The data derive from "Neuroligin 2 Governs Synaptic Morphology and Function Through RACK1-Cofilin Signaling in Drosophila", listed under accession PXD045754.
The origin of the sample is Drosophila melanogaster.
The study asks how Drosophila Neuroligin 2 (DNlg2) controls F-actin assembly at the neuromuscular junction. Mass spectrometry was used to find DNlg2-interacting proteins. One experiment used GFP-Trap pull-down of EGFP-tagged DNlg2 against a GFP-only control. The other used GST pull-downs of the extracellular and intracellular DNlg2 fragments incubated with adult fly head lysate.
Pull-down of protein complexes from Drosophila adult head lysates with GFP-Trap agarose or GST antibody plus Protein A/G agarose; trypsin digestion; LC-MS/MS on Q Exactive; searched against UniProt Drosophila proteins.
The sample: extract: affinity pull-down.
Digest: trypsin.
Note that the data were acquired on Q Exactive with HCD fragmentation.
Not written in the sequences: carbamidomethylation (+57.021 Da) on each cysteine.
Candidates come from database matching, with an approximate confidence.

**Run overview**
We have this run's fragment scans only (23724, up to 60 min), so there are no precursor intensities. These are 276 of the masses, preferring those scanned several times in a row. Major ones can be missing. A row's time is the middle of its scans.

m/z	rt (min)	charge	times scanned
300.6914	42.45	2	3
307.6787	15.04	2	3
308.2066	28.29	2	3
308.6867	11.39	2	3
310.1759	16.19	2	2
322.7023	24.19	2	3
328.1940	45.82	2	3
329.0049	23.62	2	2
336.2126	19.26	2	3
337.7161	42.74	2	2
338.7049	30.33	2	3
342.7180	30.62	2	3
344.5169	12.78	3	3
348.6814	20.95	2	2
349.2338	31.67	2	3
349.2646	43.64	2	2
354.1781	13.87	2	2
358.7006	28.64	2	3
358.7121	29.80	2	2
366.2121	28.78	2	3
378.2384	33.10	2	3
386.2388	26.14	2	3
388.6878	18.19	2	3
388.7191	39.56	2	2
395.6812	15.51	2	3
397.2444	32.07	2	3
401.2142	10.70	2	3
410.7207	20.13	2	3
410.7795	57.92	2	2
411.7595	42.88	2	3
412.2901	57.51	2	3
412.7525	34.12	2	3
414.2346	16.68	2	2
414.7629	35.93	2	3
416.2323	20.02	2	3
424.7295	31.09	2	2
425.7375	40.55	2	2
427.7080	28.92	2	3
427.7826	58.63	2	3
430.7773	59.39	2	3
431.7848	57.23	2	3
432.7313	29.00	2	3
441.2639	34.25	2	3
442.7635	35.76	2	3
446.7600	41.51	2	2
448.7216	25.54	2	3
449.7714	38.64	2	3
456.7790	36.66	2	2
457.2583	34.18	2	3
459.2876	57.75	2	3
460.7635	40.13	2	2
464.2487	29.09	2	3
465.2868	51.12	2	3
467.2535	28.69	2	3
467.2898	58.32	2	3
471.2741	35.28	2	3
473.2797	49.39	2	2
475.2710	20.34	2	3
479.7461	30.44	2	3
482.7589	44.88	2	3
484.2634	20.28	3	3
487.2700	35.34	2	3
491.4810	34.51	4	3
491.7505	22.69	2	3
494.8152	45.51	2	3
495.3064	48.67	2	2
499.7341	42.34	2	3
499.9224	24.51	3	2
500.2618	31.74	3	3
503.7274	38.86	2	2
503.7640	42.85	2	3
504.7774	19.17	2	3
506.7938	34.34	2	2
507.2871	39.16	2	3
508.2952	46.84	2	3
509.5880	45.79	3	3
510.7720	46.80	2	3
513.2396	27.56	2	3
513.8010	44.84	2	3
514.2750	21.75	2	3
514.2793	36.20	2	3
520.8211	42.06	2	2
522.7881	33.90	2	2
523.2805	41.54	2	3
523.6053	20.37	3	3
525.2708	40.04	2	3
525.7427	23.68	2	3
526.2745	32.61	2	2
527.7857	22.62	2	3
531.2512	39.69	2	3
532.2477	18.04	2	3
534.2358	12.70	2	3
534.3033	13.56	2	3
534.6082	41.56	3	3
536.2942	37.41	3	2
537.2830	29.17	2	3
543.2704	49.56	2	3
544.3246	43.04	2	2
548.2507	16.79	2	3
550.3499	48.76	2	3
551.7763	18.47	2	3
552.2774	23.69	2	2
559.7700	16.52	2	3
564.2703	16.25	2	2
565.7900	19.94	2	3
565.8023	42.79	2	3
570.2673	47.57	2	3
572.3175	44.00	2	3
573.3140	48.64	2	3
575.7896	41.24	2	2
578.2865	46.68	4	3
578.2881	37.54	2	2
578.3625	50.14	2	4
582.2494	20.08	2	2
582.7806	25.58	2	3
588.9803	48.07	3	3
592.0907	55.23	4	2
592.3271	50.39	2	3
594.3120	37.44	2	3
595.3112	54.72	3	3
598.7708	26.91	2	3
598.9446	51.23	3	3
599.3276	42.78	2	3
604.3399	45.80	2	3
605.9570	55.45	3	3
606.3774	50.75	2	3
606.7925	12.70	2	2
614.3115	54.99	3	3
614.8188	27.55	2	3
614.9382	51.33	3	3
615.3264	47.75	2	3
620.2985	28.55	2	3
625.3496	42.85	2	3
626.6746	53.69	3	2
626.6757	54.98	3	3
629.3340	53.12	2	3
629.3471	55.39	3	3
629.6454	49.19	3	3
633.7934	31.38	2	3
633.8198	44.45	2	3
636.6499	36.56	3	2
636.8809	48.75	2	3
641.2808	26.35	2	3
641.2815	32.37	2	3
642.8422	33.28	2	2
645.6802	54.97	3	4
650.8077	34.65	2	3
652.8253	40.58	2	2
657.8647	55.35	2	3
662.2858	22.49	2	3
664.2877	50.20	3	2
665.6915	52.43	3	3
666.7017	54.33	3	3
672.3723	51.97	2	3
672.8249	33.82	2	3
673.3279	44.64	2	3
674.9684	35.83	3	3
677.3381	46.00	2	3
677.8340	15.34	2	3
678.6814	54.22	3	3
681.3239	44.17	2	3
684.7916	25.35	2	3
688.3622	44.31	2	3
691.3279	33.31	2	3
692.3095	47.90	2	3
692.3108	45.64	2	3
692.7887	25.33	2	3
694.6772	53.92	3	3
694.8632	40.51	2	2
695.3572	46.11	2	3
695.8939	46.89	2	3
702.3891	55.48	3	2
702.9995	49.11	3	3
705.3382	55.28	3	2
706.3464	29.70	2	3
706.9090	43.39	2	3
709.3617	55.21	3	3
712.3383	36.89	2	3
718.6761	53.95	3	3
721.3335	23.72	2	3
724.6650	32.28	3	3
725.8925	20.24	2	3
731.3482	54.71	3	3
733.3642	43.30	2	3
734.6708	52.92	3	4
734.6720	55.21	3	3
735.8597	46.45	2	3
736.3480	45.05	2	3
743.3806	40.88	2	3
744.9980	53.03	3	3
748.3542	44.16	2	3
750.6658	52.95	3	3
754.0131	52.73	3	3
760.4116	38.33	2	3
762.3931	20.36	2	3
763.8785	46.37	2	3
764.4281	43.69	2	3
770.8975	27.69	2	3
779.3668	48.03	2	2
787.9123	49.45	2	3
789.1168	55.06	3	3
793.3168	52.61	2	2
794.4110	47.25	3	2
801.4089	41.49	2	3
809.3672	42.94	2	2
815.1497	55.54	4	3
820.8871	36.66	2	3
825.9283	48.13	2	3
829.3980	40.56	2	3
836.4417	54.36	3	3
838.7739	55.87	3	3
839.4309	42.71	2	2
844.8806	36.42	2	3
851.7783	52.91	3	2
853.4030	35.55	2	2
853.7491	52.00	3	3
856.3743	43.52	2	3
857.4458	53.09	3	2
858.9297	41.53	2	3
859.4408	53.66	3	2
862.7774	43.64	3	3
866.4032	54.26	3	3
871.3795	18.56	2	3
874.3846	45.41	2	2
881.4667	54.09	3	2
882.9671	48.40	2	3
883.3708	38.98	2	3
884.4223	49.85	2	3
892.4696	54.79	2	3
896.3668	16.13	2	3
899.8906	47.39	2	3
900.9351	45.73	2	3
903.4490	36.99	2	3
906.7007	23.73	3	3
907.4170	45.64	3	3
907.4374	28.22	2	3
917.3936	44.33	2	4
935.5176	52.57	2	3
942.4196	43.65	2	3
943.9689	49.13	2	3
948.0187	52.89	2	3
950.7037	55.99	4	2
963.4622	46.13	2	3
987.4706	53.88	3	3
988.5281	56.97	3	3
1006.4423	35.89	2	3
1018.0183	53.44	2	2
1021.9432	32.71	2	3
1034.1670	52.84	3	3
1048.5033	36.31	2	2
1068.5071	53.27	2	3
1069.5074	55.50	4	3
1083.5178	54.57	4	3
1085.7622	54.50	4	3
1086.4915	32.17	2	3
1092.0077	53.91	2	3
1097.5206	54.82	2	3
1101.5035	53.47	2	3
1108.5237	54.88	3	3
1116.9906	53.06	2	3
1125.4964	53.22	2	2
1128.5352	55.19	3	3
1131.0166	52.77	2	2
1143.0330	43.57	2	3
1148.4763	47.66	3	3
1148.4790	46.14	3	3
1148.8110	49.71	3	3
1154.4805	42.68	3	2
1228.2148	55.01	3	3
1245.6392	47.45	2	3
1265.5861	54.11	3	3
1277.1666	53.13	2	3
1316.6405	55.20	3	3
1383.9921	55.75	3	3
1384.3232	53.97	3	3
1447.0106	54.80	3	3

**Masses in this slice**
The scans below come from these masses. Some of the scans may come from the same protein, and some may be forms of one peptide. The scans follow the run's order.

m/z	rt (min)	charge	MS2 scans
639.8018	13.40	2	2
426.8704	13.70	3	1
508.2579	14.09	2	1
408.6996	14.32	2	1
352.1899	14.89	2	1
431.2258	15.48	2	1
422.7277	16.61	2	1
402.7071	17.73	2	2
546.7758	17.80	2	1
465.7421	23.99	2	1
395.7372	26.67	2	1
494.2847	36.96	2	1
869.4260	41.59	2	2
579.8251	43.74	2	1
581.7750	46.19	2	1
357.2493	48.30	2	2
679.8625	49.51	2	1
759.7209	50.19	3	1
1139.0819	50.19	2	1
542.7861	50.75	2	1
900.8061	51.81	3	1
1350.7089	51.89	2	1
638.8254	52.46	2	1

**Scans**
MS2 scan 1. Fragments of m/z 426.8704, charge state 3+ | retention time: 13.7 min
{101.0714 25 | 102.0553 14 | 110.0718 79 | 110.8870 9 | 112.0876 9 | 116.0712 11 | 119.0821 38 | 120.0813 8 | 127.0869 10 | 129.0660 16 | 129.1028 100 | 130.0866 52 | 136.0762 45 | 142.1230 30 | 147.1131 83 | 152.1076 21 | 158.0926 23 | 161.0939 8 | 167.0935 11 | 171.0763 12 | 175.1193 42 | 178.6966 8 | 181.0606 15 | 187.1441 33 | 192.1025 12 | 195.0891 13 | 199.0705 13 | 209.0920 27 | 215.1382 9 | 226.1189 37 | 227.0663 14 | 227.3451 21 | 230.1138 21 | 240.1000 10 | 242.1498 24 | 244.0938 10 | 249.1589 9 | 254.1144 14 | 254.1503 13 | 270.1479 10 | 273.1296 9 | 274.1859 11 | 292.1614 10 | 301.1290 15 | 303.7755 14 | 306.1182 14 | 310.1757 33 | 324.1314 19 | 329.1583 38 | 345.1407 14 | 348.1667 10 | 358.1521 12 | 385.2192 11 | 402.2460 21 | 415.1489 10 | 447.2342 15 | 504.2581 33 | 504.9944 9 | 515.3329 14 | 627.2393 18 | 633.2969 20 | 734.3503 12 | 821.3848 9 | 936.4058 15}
Likeliest peptide: LTQDSTEGHYK
Reliability: confident
Protein: LD25575p (P58IPK, Q9VHA8)
Identified fragments: 101.07 imm. Q; 102.06 imm. E; 110.07 imm. H; 129.10 y(1)-18; 130.09 y(1)-17; 136.08 imm. Y; 147.11 y(1); 187.14 a(2); 215.14 b(2); 306.12 int(EGH-18); 310.18 y(2); 324.13 int(EGH); 345.14 int(TQD); 358.15 int(GHY); 447.23 y(3); 504.26 y(4); 633.30 y(5); 734.35 y(6); 821.38 y(7); 936.41 y(8)

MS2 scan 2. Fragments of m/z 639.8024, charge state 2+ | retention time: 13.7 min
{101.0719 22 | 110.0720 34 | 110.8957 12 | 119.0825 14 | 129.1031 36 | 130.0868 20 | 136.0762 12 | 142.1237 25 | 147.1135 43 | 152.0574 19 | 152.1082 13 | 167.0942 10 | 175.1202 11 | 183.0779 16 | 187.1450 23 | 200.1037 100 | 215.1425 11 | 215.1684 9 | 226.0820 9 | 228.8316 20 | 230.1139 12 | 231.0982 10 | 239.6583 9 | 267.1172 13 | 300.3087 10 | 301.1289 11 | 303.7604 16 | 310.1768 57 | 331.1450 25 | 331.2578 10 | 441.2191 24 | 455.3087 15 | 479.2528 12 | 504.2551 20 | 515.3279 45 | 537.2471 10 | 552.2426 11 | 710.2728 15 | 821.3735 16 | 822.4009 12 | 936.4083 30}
The same neutral mass as scan 1, at another charge and at about the same time. Shared peaks include that scan's b(2), y(1), y(2), y(4), y(7) and y(8).
Likeliest peptide: LTQDSTEGHYK
Reliability: confident
Protein: LD25575p (P58IPK, Q9VHA8)
Identified fragments: 101.07 imm. Q; 110.07 imm. H; 129.10 y(1)-18; 130.09 y(1)-17; 136.08 imm. Y; 147.11 y(1); 187.15 a(2); 215.14 b(2); 310.18 y(2); 504.26 y(4); 821.37 y(7); 936.41 y(8)

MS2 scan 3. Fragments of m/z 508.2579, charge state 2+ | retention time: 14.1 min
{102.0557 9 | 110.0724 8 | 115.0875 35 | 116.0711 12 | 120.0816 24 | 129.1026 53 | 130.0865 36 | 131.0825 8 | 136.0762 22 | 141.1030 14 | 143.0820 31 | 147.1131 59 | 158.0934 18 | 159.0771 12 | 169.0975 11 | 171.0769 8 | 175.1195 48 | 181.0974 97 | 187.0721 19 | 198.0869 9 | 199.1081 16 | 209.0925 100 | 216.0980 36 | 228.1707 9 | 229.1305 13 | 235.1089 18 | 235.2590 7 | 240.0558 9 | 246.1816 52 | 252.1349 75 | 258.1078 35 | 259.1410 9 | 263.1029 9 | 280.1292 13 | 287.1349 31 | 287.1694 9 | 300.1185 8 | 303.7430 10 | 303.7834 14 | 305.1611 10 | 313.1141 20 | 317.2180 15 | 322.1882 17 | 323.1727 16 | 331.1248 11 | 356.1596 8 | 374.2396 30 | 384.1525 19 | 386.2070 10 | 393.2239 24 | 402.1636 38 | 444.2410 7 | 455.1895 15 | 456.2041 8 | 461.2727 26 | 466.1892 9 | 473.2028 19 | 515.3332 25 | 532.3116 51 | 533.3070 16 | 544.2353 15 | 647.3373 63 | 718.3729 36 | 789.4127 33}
Likeliest peptide: EPAADASGAVK
Reliability: confident
Protein: Bifunctional glutamate/proline--tRNA ligase (GluProRS, P28668)
Identified fragments: 102.06 a(1); 129.10 y(1)-18; 130.09 y(1)-17; 147.11 y(1); 198.09 int(ASG-18); 199.11 a(2); 209.09 b(2)-18; 216.10 int(ASG); 228.17 y(2)-18; 246.18 y(2); 258.11 int(AAD); 280.13 b(3)-18; 287.13 int(ASGA); 317.22 y(3); 331.12 int(DASG); 374.24 y(4); 386.21 y(9)-18^2+; 444.24 y(5)-17; 461.27 y(5); 466.19 b(5)-18; 532.31 y(6); 647.34 y(7); 718.37 y(8); 789.41 y(9)

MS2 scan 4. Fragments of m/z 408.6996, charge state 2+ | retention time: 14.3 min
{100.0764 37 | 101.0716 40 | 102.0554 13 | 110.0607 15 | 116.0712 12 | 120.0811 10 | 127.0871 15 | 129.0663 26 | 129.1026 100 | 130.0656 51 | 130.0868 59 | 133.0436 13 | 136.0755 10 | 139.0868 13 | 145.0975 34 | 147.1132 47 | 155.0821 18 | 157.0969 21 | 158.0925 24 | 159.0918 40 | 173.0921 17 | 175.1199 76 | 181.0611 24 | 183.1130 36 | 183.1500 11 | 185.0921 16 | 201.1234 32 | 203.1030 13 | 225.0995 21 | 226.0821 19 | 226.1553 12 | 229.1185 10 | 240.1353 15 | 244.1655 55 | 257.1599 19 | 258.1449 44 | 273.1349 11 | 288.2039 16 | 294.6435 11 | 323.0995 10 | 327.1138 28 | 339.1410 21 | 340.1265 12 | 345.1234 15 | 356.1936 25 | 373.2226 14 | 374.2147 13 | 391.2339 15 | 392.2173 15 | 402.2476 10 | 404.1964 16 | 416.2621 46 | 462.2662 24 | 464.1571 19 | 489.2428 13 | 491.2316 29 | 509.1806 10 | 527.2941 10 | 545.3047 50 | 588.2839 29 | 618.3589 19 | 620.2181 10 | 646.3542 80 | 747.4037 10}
Likeliest peptide: LDPSCPK
Reliability: probable
Protein: Tetratricopeptide repeat domain 7, isoform A (Ttc7, Q7KN74)
Identified fragments: 129.10 y(1)-18; 130.09 y(1)-17; 133.04 imm. C(cam); 147.11 y(1); 201.12 a(2); 226.16 y(2)-18; 229.12 b(2); 244.17 y(2); 294.64 y(5)^2+; 404.20 y(3); 491.23 y(4); 588.28 y(5)

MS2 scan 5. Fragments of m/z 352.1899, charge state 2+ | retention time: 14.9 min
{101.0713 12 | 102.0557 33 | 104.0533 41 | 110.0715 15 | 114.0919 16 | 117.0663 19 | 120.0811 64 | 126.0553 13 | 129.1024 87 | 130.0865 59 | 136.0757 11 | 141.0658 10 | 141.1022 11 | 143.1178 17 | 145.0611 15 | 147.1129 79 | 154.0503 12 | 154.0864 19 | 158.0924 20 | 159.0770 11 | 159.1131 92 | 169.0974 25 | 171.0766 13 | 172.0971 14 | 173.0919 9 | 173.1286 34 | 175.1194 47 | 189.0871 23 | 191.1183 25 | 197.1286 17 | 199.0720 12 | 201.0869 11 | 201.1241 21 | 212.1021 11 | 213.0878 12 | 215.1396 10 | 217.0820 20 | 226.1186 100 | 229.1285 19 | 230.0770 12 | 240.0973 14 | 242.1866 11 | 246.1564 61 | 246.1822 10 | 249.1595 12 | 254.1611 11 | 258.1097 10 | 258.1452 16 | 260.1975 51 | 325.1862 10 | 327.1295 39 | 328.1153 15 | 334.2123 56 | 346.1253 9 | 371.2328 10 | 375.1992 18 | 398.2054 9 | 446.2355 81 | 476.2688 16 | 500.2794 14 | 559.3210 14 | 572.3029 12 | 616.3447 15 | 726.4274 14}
Likeliest peptide: SGLAEAR
Reliability: confident
Protein: Tetratricopeptide repeat domain 7, isoform A (Ttc7, Q7KN74)
Identified fragments: 102.06 imm. E; 117.07 a(2); 145.06 b(2); 158.09 y(1)-17; 175.12 y(1); 229.13 y(2)-17; 246.16 y(2); 258.15 b(3); 375.20 y(3); 446.24 y(4); 559.32 y(5); 616.34 y(6)

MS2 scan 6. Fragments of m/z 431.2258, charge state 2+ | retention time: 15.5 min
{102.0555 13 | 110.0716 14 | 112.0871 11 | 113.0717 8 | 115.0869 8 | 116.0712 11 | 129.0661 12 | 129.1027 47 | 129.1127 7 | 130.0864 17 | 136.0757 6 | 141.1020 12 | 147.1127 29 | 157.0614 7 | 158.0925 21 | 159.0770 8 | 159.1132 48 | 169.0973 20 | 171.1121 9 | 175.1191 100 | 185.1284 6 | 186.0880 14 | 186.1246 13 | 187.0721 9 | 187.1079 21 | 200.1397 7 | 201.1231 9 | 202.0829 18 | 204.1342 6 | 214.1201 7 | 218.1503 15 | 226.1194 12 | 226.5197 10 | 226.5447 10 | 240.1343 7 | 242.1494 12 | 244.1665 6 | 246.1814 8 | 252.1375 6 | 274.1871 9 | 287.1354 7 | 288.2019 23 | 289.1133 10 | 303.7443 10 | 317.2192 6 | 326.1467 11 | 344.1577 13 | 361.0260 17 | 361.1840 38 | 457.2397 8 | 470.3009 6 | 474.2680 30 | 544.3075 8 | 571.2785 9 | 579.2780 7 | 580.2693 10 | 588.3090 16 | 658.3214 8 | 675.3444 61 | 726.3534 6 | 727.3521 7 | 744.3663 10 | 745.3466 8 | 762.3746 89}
Likeliest peptide: VSSNLGER
Reliability: confident
Protein: Galactose mutarotase (CG10467-RA, C5WLR2)
Identified fragments: 102.06 imm. E; 112.09 imm. R-17; 129.11 imm. R; 158.09 y(1)-17; 159.08 int(GE-28); 159.11 a(2); 169.10 b(2)-18; 171.11 int(LG); 175.12 y(1); 187.07 int(GE); 187.11 b(2); 202.08 int(SN); 287.14 y(2)-17; 289.11 int(SSN); 344.16 y(3)-17; 361.18 y(3); 457.24 y(4)-17; 474.27 y(4); 571.28 y(5)-17; 588.31 y(5); 658.32 y(6)-17; 675.34 y(6); 744.37 y(7)-18; 745.35 y(7)-17; 762.37 y(7)

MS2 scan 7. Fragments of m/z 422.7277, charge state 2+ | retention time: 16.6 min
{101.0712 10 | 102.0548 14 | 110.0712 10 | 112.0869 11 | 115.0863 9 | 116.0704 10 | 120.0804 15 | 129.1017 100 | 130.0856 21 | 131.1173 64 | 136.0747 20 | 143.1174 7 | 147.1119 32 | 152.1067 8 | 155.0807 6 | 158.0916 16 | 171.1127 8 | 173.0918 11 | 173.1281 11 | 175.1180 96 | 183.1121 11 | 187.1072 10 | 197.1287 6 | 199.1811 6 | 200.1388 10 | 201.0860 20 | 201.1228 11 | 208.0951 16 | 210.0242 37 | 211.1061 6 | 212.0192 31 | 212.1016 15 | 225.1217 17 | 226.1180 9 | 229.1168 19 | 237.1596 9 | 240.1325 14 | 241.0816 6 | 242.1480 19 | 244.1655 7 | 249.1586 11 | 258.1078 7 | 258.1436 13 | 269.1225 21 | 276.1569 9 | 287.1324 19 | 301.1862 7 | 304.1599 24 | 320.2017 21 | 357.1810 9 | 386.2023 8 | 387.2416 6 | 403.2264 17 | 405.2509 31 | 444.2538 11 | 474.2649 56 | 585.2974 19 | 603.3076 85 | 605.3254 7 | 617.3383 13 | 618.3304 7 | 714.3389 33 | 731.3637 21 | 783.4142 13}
Likeliest peptide: LQEAVER
Reliability: probable
Protein: Tetratricopeptide repeat domain 7, isoform A (Ttc7, Q7KN74)
Identified fragments: 101.07 imm. Q; 102.05 imm. E; 112.09 imm. R-17; 158.09 y(1)-17; 175.12 y(1); 225.12 b(2)-17; 242.15 b(2); 287.13 y(2)-17; 304.16 y(2); 357.18 y(6)-18^2+; 386.20 y(3)-17; 403.23 y(3); 474.26 y(4); 585.30 y(5)-18; 603.31 y(5); 714.34 y(6)-17; 731.36 y(6)

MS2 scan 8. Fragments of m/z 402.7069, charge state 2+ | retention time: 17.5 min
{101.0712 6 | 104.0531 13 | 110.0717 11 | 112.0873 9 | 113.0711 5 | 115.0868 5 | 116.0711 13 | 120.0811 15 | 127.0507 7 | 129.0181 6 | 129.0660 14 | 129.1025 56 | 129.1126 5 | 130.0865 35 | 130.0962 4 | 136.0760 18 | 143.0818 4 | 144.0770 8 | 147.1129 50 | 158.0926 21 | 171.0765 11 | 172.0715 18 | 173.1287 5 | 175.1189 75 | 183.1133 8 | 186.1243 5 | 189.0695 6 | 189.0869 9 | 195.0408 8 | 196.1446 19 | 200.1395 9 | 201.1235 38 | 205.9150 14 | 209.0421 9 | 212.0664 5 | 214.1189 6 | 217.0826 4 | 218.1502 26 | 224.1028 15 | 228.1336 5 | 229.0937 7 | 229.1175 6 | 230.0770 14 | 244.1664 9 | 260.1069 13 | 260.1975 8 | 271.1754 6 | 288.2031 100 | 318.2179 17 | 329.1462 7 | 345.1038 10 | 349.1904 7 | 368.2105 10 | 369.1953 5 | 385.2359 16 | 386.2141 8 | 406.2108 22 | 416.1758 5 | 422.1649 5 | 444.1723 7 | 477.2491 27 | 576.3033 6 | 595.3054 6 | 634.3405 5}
Likeliest peptide: NGGVAGMAK
Reliability: confident
Protein: Phosphoserine aminotransferase (Psat, Q9VAN0)
Identified fragments: 104.05 imm. M; 129.10 y(1)-18; 130.09 y(1)-17; 144.08 a(2); 147.11 y(1); 172.07 b(2); 200.14 y(2)-18; 201.12 y(2)-17; 212.07 b(3)-17; 214.12 int(GGV); 218.15 y(2); 228.13 int(GVA); 229.09 b(3); 260.11 int(AGM); 349.19 y(3); 406.21 y(4); 477.25 y(5)

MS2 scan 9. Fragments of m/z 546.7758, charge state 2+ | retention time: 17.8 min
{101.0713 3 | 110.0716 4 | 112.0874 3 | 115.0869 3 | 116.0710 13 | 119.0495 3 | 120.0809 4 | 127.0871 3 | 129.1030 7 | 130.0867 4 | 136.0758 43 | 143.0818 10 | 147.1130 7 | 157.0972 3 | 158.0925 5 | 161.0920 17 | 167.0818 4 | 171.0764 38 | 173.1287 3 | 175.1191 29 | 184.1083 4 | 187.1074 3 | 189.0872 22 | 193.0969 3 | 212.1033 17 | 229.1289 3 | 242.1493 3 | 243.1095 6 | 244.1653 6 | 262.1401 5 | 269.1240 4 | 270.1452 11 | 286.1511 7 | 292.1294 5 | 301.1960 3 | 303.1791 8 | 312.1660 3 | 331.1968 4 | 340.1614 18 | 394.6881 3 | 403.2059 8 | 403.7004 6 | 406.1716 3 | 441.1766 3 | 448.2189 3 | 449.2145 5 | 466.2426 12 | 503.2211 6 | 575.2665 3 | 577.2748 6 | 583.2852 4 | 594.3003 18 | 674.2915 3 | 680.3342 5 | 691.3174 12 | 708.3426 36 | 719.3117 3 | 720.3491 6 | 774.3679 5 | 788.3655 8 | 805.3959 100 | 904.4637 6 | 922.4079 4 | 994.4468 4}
Likeliest peptide: STVPNQYQR
Reliability: confident
Protein: Z band alternatively spliced PDZ-motif protein 66, isoform O (Zasp66, E1JI74)
Identified fragments: 101.07 imm. Q; 112.09 imm. R-17; 136.08 imm. Y; 158.09 y(1)-17; 161.09 a(2); 171.08 b(2)-18; 175.12 y(1); 184.11 int(PN-28); 189.09 b(2); 212.10 int(PN); 243.11 int(NQ); 270.15 b(3)-18; 286.15 y(2)-17; 292.13 int(QY); 303.18 y(2); 340.16 int(PNQ); 394.69 y(6)-17^2+; 403.21 y(6)^2+; 406.17 int(NQY); 449.21 y(3)-17; 466.24 y(3); 577.27 y(4)-17; 594.30 y(4); 691.32 y(5)-17; 708.34 y(5); 788.37 y(6)-17; 805.40 y(6); 904.46 y(7)

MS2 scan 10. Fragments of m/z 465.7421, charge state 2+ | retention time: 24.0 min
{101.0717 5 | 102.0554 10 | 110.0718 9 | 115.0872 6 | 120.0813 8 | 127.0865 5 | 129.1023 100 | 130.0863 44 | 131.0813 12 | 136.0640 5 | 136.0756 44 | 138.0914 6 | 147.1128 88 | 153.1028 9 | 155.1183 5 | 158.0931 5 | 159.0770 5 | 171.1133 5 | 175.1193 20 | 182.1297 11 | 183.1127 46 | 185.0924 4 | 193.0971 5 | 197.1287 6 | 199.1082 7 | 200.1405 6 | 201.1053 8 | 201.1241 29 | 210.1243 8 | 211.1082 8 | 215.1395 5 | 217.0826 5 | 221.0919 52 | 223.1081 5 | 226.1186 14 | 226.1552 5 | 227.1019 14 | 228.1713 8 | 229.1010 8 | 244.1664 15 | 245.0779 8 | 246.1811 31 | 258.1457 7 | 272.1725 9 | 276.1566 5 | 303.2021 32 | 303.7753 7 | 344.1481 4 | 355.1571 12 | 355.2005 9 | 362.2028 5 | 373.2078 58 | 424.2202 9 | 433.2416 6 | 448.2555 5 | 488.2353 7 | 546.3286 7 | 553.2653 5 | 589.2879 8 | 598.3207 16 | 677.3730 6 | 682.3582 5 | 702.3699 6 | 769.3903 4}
Likeliest peptide: EVLTDPEK
Reliability: confident
Protein: LD25575p (P58IPK, Q9VHA8)
Identified fragments: 102.06 a(1); 129.10 y(1)-18; 130.09 y(1)-17; 147.11 y(1); 201.12 a(2); 211.11 b(2)-18; 258.15 y(2)-18; 276.16 y(2); 355.20 y(3)-18; 373.21 y(3); 488.24 y(4); 589.29 y(5); 702.37 y(6)

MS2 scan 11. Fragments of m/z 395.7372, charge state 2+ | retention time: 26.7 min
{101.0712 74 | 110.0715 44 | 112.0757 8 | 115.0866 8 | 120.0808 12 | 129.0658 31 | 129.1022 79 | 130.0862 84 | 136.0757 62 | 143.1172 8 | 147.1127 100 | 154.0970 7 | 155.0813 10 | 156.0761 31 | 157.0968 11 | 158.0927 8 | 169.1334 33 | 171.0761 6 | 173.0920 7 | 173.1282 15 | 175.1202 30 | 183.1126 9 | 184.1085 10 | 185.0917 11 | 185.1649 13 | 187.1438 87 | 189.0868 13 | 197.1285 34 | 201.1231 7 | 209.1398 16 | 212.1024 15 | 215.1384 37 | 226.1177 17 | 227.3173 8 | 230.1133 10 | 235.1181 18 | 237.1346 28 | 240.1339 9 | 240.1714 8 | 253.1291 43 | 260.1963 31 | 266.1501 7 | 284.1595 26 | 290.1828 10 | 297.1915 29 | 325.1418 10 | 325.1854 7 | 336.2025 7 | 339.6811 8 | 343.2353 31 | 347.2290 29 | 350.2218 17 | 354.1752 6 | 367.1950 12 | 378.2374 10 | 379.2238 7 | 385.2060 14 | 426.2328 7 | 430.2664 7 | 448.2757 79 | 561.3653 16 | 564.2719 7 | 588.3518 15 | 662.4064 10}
Likeliest peptide: GATITSIK
Reliability: confident
Protein: Galactose mutarotase (CG10467-RA, C5WLR2)
Identified fragments: 101.07 a(2); 129.07 b(2); 129.10 y(1)-18; 130.09 y(1)-17; 147.11 y(1); 212.10 b(3)-18; 230.11 b(3); 260.20 y(2); 325.19 b(4)-18; 347.23 y(3); 426.23 b(5)-18; 430.27 y(4)-18; 448.28 y(4); 561.37 y(5); 662.41 y(6)

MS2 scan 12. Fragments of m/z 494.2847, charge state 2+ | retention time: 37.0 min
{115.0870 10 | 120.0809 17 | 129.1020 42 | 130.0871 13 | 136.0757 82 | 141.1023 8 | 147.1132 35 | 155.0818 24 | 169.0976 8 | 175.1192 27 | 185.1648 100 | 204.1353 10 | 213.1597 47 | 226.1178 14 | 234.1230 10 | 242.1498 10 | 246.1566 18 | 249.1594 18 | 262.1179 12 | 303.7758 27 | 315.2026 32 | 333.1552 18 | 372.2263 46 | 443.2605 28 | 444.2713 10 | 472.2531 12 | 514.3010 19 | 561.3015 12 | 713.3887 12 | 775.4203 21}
Likeliest peptide: VINFAAGPAK
Reliability: confident
Protein: Phosphoserine aminotransferase (Psat, Q9VAN0)
Identified fragments: 120.08 imm. F; 129.10 y(1)-18; 130.09 y(1)-17; 141.10 int(PA-28); 147.11 y(1); 155.08 int(GP); 169.10 int(PA); 185.16 a(2); 213.16 b(2); 226.12 int(AGP); 234.12 int(NF-28); 262.12 int(NF); 315.20 y(3); 333.16 int(NFA); 372.23 y(4); 443.26 y(5); 514.30 y(6); 775.42 y(8)

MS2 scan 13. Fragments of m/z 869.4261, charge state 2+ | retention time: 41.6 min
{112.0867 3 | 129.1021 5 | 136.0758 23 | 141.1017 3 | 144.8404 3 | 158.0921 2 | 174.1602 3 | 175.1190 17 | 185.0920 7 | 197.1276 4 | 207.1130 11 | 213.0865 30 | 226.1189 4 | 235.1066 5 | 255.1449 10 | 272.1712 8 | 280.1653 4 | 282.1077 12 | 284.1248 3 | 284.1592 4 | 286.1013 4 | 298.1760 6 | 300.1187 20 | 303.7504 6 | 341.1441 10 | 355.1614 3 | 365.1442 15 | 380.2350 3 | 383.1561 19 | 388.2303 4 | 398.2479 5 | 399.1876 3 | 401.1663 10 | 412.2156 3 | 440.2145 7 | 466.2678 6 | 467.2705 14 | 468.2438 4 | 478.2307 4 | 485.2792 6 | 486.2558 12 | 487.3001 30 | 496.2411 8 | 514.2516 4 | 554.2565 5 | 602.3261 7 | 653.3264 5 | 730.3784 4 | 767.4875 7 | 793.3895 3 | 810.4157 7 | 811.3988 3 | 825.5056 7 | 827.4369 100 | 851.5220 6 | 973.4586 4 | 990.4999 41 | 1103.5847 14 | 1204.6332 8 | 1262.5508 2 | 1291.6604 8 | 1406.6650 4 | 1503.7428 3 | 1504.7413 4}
Likeliest peptide: YAPDSTLYPQDVNVR
Reliability: confident
Protein: GST-containing FLYWCH zinc-finger protein (gfzf, Q6NP69)
Identified fragments: 112.09 imm. R-17; 136.08 imm. Y; 158.09 y(1)-17; 175.12 y(1); 185.09 int(PD-28); 207.11 a(2); 213.09 int(PD); 226.12 int(PQ); 235.11 b(2); 282.11 int(PDS-18); 284.12 int(APD); 300.12 int(PDS); 341.14 int(PQD); 388.23 y(3); 401.17 int(PDST); 440.21 int(PQDV); 487.30 y(4); 514.25 int(PDSTL); 554.26 int(PQDVN); 602.33 y(5); 653.33 int(PQDVNV); 730.38 y(6); 810.42 y(7)-17; 827.44 y(7); 990.50 y(8); 1103.58 y(9); 1204.63 y(10); 1291.66 y(11); 1503.74 y(13); 1504.74 y(13) isotope

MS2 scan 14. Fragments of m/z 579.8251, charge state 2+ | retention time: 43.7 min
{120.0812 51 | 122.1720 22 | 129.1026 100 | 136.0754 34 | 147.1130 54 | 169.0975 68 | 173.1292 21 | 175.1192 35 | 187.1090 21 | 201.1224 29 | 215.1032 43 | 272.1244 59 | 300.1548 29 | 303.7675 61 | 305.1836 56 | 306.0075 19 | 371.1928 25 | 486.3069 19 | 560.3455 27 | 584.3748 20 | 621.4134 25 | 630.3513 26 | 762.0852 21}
Likeliest peptide: VDGVDIAAISAK
Reliability: probable
Protein: LD40224p (Grx3, Q9VJZ6)
Identified fragments: 129.10 y(1)-18; 147.11 y(1); 187.11 a(2); 201.12 y(2)-17; 215.10 b(2); 272.12 b(3); 300.15 int(DIA); 305.18 y(3); 371.19 b(4); 560.35 y(6)

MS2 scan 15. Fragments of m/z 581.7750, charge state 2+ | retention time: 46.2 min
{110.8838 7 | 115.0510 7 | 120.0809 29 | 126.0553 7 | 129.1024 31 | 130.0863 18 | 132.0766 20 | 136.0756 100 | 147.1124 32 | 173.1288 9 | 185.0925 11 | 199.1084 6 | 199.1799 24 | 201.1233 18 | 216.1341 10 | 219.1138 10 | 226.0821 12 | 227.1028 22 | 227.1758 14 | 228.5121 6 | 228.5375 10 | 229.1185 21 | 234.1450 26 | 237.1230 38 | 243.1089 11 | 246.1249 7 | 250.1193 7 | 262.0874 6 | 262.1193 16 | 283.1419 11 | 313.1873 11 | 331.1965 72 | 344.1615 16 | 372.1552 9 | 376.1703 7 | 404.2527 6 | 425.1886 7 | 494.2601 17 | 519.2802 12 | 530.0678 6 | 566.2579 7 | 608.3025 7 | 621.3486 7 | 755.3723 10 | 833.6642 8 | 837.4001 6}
Likeliest peptide: [Acetyl]-TTYFNYPSK
Reliability: confident
Protein: Fructose-bisphosphate aldolase (Ald1, P07764)
Identified fragments: 120.08 imm. F; 129.10 y(1)-18; 130.09 y(1)-17; 136.08 imm. Y; 147.11 y(1); 185.09 int(PS); 216.13 y(2)-18; 227.10 b(2)-18; 234.15 y(2); 262.12 int(FN); 313.19 y(3)-18; 331.20 y(3); 494.26 y(4); 608.30 y(5); 755.37 y(6)

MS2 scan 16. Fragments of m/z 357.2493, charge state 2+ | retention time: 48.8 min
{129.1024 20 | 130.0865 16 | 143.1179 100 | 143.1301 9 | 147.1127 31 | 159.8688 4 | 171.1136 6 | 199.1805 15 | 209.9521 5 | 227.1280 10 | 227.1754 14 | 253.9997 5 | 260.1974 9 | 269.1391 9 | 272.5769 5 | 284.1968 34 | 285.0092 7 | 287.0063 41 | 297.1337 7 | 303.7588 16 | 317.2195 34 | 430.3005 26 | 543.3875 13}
Likeliest peptide: GIILGIK
Reliability: probable
Protein: Fructose-bisphosphate aldolase (Ald1, P07764)
Identified fragments: 129.10 y(1)-18; 130.09 y(1)-17; 143.12 a(2); 147.11 y(1); 171.11 b(2); 199.18 int(II-28); 227.18 int(II); 260.20 y(2); 284.20 b(3); 317.22 y(3); 430.30 y(4); 543.39 y(5)

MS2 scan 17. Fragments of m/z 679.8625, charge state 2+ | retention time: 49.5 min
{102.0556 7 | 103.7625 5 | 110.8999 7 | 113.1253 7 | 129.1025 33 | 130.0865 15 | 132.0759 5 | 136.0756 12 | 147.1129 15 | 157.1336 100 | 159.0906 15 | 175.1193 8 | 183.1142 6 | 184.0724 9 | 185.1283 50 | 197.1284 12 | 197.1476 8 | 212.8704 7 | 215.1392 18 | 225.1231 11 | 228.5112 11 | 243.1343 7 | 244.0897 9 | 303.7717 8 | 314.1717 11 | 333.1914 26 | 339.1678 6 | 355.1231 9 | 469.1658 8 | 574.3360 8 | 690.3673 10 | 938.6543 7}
Likeliest peptide: unidentified

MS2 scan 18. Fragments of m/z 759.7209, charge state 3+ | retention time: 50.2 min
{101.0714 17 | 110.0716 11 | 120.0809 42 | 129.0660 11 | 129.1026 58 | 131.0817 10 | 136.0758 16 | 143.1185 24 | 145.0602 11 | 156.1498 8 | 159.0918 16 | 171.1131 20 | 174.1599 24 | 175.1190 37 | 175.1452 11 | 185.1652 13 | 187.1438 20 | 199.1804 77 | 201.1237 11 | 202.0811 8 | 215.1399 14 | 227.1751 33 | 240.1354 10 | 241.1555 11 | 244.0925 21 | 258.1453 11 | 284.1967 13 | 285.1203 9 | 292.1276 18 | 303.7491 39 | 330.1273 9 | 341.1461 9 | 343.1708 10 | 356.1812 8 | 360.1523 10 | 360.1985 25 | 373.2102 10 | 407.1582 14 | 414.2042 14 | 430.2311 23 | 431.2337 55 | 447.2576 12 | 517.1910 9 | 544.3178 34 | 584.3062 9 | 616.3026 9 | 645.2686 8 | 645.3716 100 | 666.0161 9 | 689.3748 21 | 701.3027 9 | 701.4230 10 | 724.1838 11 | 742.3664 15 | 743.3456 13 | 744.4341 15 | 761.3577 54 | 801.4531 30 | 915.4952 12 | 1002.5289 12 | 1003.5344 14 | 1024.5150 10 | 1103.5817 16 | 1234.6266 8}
Likeliest peptide: LISGFDQQDGLTSNGVTLAGQR
Reliability: confident
Protein: Profilin (chic, P25843)
Identified fragments: 101.07 imm. Q; 120.08 imm. F; 129.07 int(AG); 143.12 int(GL-28); 145.06 int(SG); 171.11 int(GL); 175.12 y(1); 187.14 int(LT-28); 199.18 a(2); 201.12 int(IS); 202.08 int(SN); 215.14 int(LT); 227.18 b(2); 240.14 int(ISG-18); 244.09 int(DQ); 258.15 int(ISG); 292.13 int(SGF); 343.17 y(3)-17; 360.15 int(TSNG); 360.20 y(3); 407.16 int(SGFD); 414.20 y(4)-17; 431.23 y(4); 544.32 y(5); 645.37 y(6); 744.43 y(7); 801.45 y(8); 915.50 y(9); 1002.53 y(10); 1003.53 y(10) isotope; 1103.58 y(11)

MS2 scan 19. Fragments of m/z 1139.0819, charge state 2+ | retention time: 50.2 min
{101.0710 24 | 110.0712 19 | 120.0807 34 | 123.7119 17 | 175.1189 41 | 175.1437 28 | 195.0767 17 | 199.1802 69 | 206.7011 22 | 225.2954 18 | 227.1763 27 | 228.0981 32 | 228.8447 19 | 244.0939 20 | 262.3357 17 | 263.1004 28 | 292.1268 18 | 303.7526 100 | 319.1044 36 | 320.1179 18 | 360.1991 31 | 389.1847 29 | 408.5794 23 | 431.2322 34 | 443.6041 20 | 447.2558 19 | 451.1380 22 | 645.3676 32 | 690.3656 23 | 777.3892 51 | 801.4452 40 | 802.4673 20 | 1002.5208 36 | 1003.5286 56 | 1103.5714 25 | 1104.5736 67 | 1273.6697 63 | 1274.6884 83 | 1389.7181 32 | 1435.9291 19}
Same neutral mass as scan 18, in a different charge state and at about the same time. Recurring here: that scan's b(2), y(1), y(3), y(4), y(6), y(8), y(10) and y(11).
Likeliest peptide: LISGFDQQDGLTSNGVTLAGQR
Reliability: probable
Protein: Profilin (chic, P25843)
Identified fragments: 101.07 imm. Q; 120.08 imm. F; 175.12 y(1); 199.18 a(2); 227.18 b(2); 292.13 int(SGF); 360.20 y(3); 431.23 y(4); 645.37 y(6); 801.45 y(8); 1002.52 y(10); 1103.57 y(11); 1273.67 y(13)

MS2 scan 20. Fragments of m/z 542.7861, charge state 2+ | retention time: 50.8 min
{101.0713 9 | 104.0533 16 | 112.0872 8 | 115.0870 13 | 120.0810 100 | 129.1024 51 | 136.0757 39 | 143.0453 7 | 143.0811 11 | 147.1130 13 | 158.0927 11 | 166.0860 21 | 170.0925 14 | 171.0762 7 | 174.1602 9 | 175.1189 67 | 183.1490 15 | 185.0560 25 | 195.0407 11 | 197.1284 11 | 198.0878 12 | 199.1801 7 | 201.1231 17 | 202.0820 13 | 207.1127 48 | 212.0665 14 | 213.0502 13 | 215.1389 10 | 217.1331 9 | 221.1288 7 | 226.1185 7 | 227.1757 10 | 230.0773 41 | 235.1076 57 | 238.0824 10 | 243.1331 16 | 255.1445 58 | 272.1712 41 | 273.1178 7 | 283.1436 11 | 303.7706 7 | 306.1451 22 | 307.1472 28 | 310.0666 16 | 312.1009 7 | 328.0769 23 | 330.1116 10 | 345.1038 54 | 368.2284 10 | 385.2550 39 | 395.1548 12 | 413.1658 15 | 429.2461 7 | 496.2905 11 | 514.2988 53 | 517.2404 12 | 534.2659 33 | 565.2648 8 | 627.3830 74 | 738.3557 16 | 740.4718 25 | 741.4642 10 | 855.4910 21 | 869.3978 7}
Likeliest peptide: DNDLLELPR
Reliability: confident
Protein: Ras suppressor protein 1 (ics, Q9V428)
Identified fragments: 112.09 imm. R-17; 158.09 y(1)-17; 175.12 y(1); 199.18 int(LL-28); 202.08 a(2); 212.07 b(2)-18; 213.05 b(2)-17; 215.14 int(LE-28); 227.18 int(LL); 230.08 b(2); 243.13 int(LE); 255.14 y(2)-17; 272.17 y(2); 328.08 b(3)-17; 345.10 b(3); 368.23 y(3)-17; 385.26 y(3); 496.29 y(4)-18; 514.30 y(4); 534.27 prec-17^2+; 627.38 y(5); 740.47 y(6); 855.49 y(7)

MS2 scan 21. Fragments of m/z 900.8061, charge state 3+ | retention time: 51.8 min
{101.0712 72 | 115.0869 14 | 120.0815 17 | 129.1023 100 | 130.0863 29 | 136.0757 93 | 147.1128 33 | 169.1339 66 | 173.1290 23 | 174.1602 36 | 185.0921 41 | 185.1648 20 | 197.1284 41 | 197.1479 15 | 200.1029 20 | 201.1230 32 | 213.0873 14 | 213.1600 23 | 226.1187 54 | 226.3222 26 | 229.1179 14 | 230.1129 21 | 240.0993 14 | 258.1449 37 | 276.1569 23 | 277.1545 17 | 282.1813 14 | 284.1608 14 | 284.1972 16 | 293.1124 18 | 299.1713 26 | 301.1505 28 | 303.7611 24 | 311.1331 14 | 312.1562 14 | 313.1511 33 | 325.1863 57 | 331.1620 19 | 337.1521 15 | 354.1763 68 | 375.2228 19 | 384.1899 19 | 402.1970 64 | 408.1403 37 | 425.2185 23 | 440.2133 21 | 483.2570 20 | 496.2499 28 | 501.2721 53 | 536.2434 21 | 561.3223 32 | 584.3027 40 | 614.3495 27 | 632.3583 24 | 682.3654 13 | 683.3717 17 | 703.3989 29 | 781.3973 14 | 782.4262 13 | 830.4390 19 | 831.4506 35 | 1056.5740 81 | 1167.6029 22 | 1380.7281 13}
Likeliest peptide: TTQAVIVSIYEDPVQPQQAASVVEK
Reliability: confident
Protein: Profilin (chic, P25843)
Identified fragments: 101.07 imm. Q; 129.10 y(1)-18; 130.09 y(1)-17; 136.08 imm. Y; 147.11 y(1); 169.13 int(PV-28); 173.13 int(SI-28); 185.09 b(2)-18; 185.16 int(VI-28); 197.13 int(PV); 200.10 int(QA); 201.12 int(SI); 213.09 int(DP); 213.16 int(VI); 226.12 int(QP); 229.12 int(VE); 230.11 int(TQ); 258.14 y(2)-18; 276.16 y(2); 277.15 int(IY); 284.20 int(AVI); 293.11 int(YE); 299.17 int(QAV); 301.15 int(TQA); 312.16 int(DPV); 313.15 b(3)-18; 325.19 int(PVQ); 331.16 b(3); 354.18 int(QPQ); 375.22 y(3); 384.19 b(4)-18; 402.20 b(4); 408.14 int(YED); 440.21 int(DPVQ); 483.26 b(5)-18; 496.25 int(PQQAA); 501.27 b(5); 561.32 y(5); 584.30 y(11)-17^2+; 614.35 b(6); 632.36 y(6); 682.37 y(13)-17^2+; 703.40 y(7); 782.43 b(8)-18; 831.45 y(8); 1056.57 y(10); 1167.60 y(11)-17; 1380.73 y(13)

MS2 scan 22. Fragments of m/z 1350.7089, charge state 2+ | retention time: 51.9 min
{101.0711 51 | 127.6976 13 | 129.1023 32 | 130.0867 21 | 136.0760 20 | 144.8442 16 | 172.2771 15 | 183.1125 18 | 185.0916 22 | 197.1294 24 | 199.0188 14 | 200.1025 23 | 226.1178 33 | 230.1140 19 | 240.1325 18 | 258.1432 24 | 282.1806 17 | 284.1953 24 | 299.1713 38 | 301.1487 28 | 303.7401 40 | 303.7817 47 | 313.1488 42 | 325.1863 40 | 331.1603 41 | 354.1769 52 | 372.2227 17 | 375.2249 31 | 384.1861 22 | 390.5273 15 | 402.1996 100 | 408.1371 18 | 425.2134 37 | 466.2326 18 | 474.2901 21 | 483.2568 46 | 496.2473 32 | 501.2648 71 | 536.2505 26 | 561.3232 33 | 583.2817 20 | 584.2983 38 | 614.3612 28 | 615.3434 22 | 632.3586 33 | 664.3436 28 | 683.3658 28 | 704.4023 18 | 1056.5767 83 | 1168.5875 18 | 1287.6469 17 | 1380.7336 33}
Same neutral mass as scan 21, in a different charge state and at about the same time. Recurring here: that scan's b(4), b(5), b(6), y(3), y(5), y(6), y(10) and y(13).
Likeliest peptide: TTQAVIVSIYEDPVQPQQAASVVEK
Reliability: probable
Protein: Profilin (chic, P25843)
Identified fragments: 101.07 imm. Q; 129.10 y(1)-18; 130.09 y(1)-17; 136.08 imm. Y; 185.09 b(2)-18; 197.13 int(PV); 200.10 int(QA); 226.12 int(QP); 230.11 int(TQ); 258.14 y(2)-18; 284.20 int(AVI); 299.17 int(QAV); 301.15 int(TQA); 313.15 b(3)-18; 325.19 int(PVQ); 331.16 b(3); 354.18 int(QPQ); 375.22 y(3); 384.19 b(4)-18; 402.20 b(4); 408.14 int(YED); 425.21 int(PQQA); 474.29 y(4); 483.26 b(5)-18; 496.25 int(PQQAA); 501.26 b(5); 561.32 y(5); 583.28 int(PQQAAS); 614.36 b(6); 615.34 y(6)-17; 632.36 y(6); 1056.58 y(10); 1380.73 y(13)

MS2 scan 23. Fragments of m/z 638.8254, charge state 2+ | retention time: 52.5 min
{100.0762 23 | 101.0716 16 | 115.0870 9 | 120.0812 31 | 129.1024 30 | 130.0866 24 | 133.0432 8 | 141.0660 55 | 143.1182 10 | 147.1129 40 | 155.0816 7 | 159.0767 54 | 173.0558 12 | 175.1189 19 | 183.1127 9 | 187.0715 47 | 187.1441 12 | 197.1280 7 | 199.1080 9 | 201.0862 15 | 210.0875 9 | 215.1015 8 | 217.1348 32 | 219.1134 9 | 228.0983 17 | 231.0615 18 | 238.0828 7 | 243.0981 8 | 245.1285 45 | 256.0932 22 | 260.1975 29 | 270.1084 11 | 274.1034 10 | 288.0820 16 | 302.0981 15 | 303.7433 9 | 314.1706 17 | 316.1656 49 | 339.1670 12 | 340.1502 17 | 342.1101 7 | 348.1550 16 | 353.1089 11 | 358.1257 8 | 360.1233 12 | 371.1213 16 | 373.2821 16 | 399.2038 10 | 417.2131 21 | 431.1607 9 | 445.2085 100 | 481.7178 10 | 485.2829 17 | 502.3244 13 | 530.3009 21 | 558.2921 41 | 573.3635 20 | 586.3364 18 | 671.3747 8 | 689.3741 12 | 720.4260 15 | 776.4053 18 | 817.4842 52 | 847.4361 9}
Likeliest peptide: ADDGTPFAEILK
Reliability: confident
Protein: Fructose-bisphosphate aldolase (Ald1, P07764)
Identified fragments: 120.08 imm. F; 129.10 y(1)-18; 130.09 y(1)-17; 147.11 y(1); 159.08 a(2); 187.07 b(2); 260.20 y(2); 274.10 a(3); 288.08 int(DDG); 302.10 b(3); 314.17 int(AEI); 316.17 int(PFA); 348.16 int(FAE); 373.28 y(3); 417.21 int(TPFA); 445.21 int(PFAE); 502.32 y(4); 558.29 int(PFAEI); 573.36 y(5); 671.37 int(PFAEIL); 720.43 y(6); 817.48 y(7)

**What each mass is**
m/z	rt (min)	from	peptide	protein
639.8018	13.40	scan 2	LTQDSTEGHYK	P58IPK
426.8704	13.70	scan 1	LTQDSTEGHYK	P58IPK
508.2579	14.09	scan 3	EPAADASGAVK	GluProRS
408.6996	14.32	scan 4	LDPSCPK	Ttc7
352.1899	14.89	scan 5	SGLAEAR	Ttc7
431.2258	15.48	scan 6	VSSNLGER	Galactose mutarotase (C5WLR2)
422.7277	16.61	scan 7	LQEAVER	Ttc7
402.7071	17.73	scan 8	NGGVAGMAK	Psat
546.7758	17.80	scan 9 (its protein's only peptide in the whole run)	STVPNQYQR	Zasp66 (rests on one peptide)
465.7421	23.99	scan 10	EVLTDPEK	P58IPK
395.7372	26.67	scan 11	GATITSIK	Galactose mutarotase (C5WLR2)
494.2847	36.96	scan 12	VINFAAGPAK	Psat
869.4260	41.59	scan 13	YAPDSTLYPQDVNVR	gfzf
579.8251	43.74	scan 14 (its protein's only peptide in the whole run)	VDGVDIAAISAK	Grx3 (rests on one peptide)
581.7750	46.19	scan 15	[Acetyl]-TTYFNYPSK	Ald1
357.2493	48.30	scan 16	GIILGIK	Ald1
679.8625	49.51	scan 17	no label	-
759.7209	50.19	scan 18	LISGFDQQDGLTSNGVTLAGQR	chic
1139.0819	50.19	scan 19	LISGFDQQDGLTSNGVTLAGQR	chic
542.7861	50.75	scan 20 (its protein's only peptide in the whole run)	DNDLLELPR	ics (rests on one peptide)
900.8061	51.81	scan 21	TTQAVIVSIYEDPVQPQQAASVVEK	chic
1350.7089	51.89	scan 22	TTQAVIVSIYEDPVQPQQAASVVEK	chic
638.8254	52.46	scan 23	ADDGTPFAEILK	Ald1

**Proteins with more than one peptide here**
- Scans 1, 2 and 10: 2 peptides of LD25575p (P58IPK, Q9VHA8). These scans cover residues 220-230 and 448-455 of its 498 residues.
- Scans 4, 5 and 7: 3 peptides of Tetratricopeptide repeat domain 7, isoform A (Ttc7, Q7KN74). These scans cover residues 76-82, 267-273 and 810-816 of its 861 residues.
- Scans 6 and 11: 2 peptides of Galactose mutarotase (CG10467-RA, C5WLR2). These scans cover residues 49-56 and 244-251 of its 370 residues.
- Scans 8 and 12: 2 peptides of Phosphoserine aminotransferase (Psat, Q9VAN0). These scans cover residues 2-11 and 255-263 of its 364 residues.
- Scans 15, 16 and 23: 3 peptides of Fructose-bisphosphate aldolase (Ald1, P07764). These scans cover residues 2-10, 88-99 and 102-108 of its 361 residues.
- Scans 18, 19, 21 and 22: 2 peptides of Profilin (chic, P25843). These scans cover residues 46-67 and 92-116 of its 126 residues.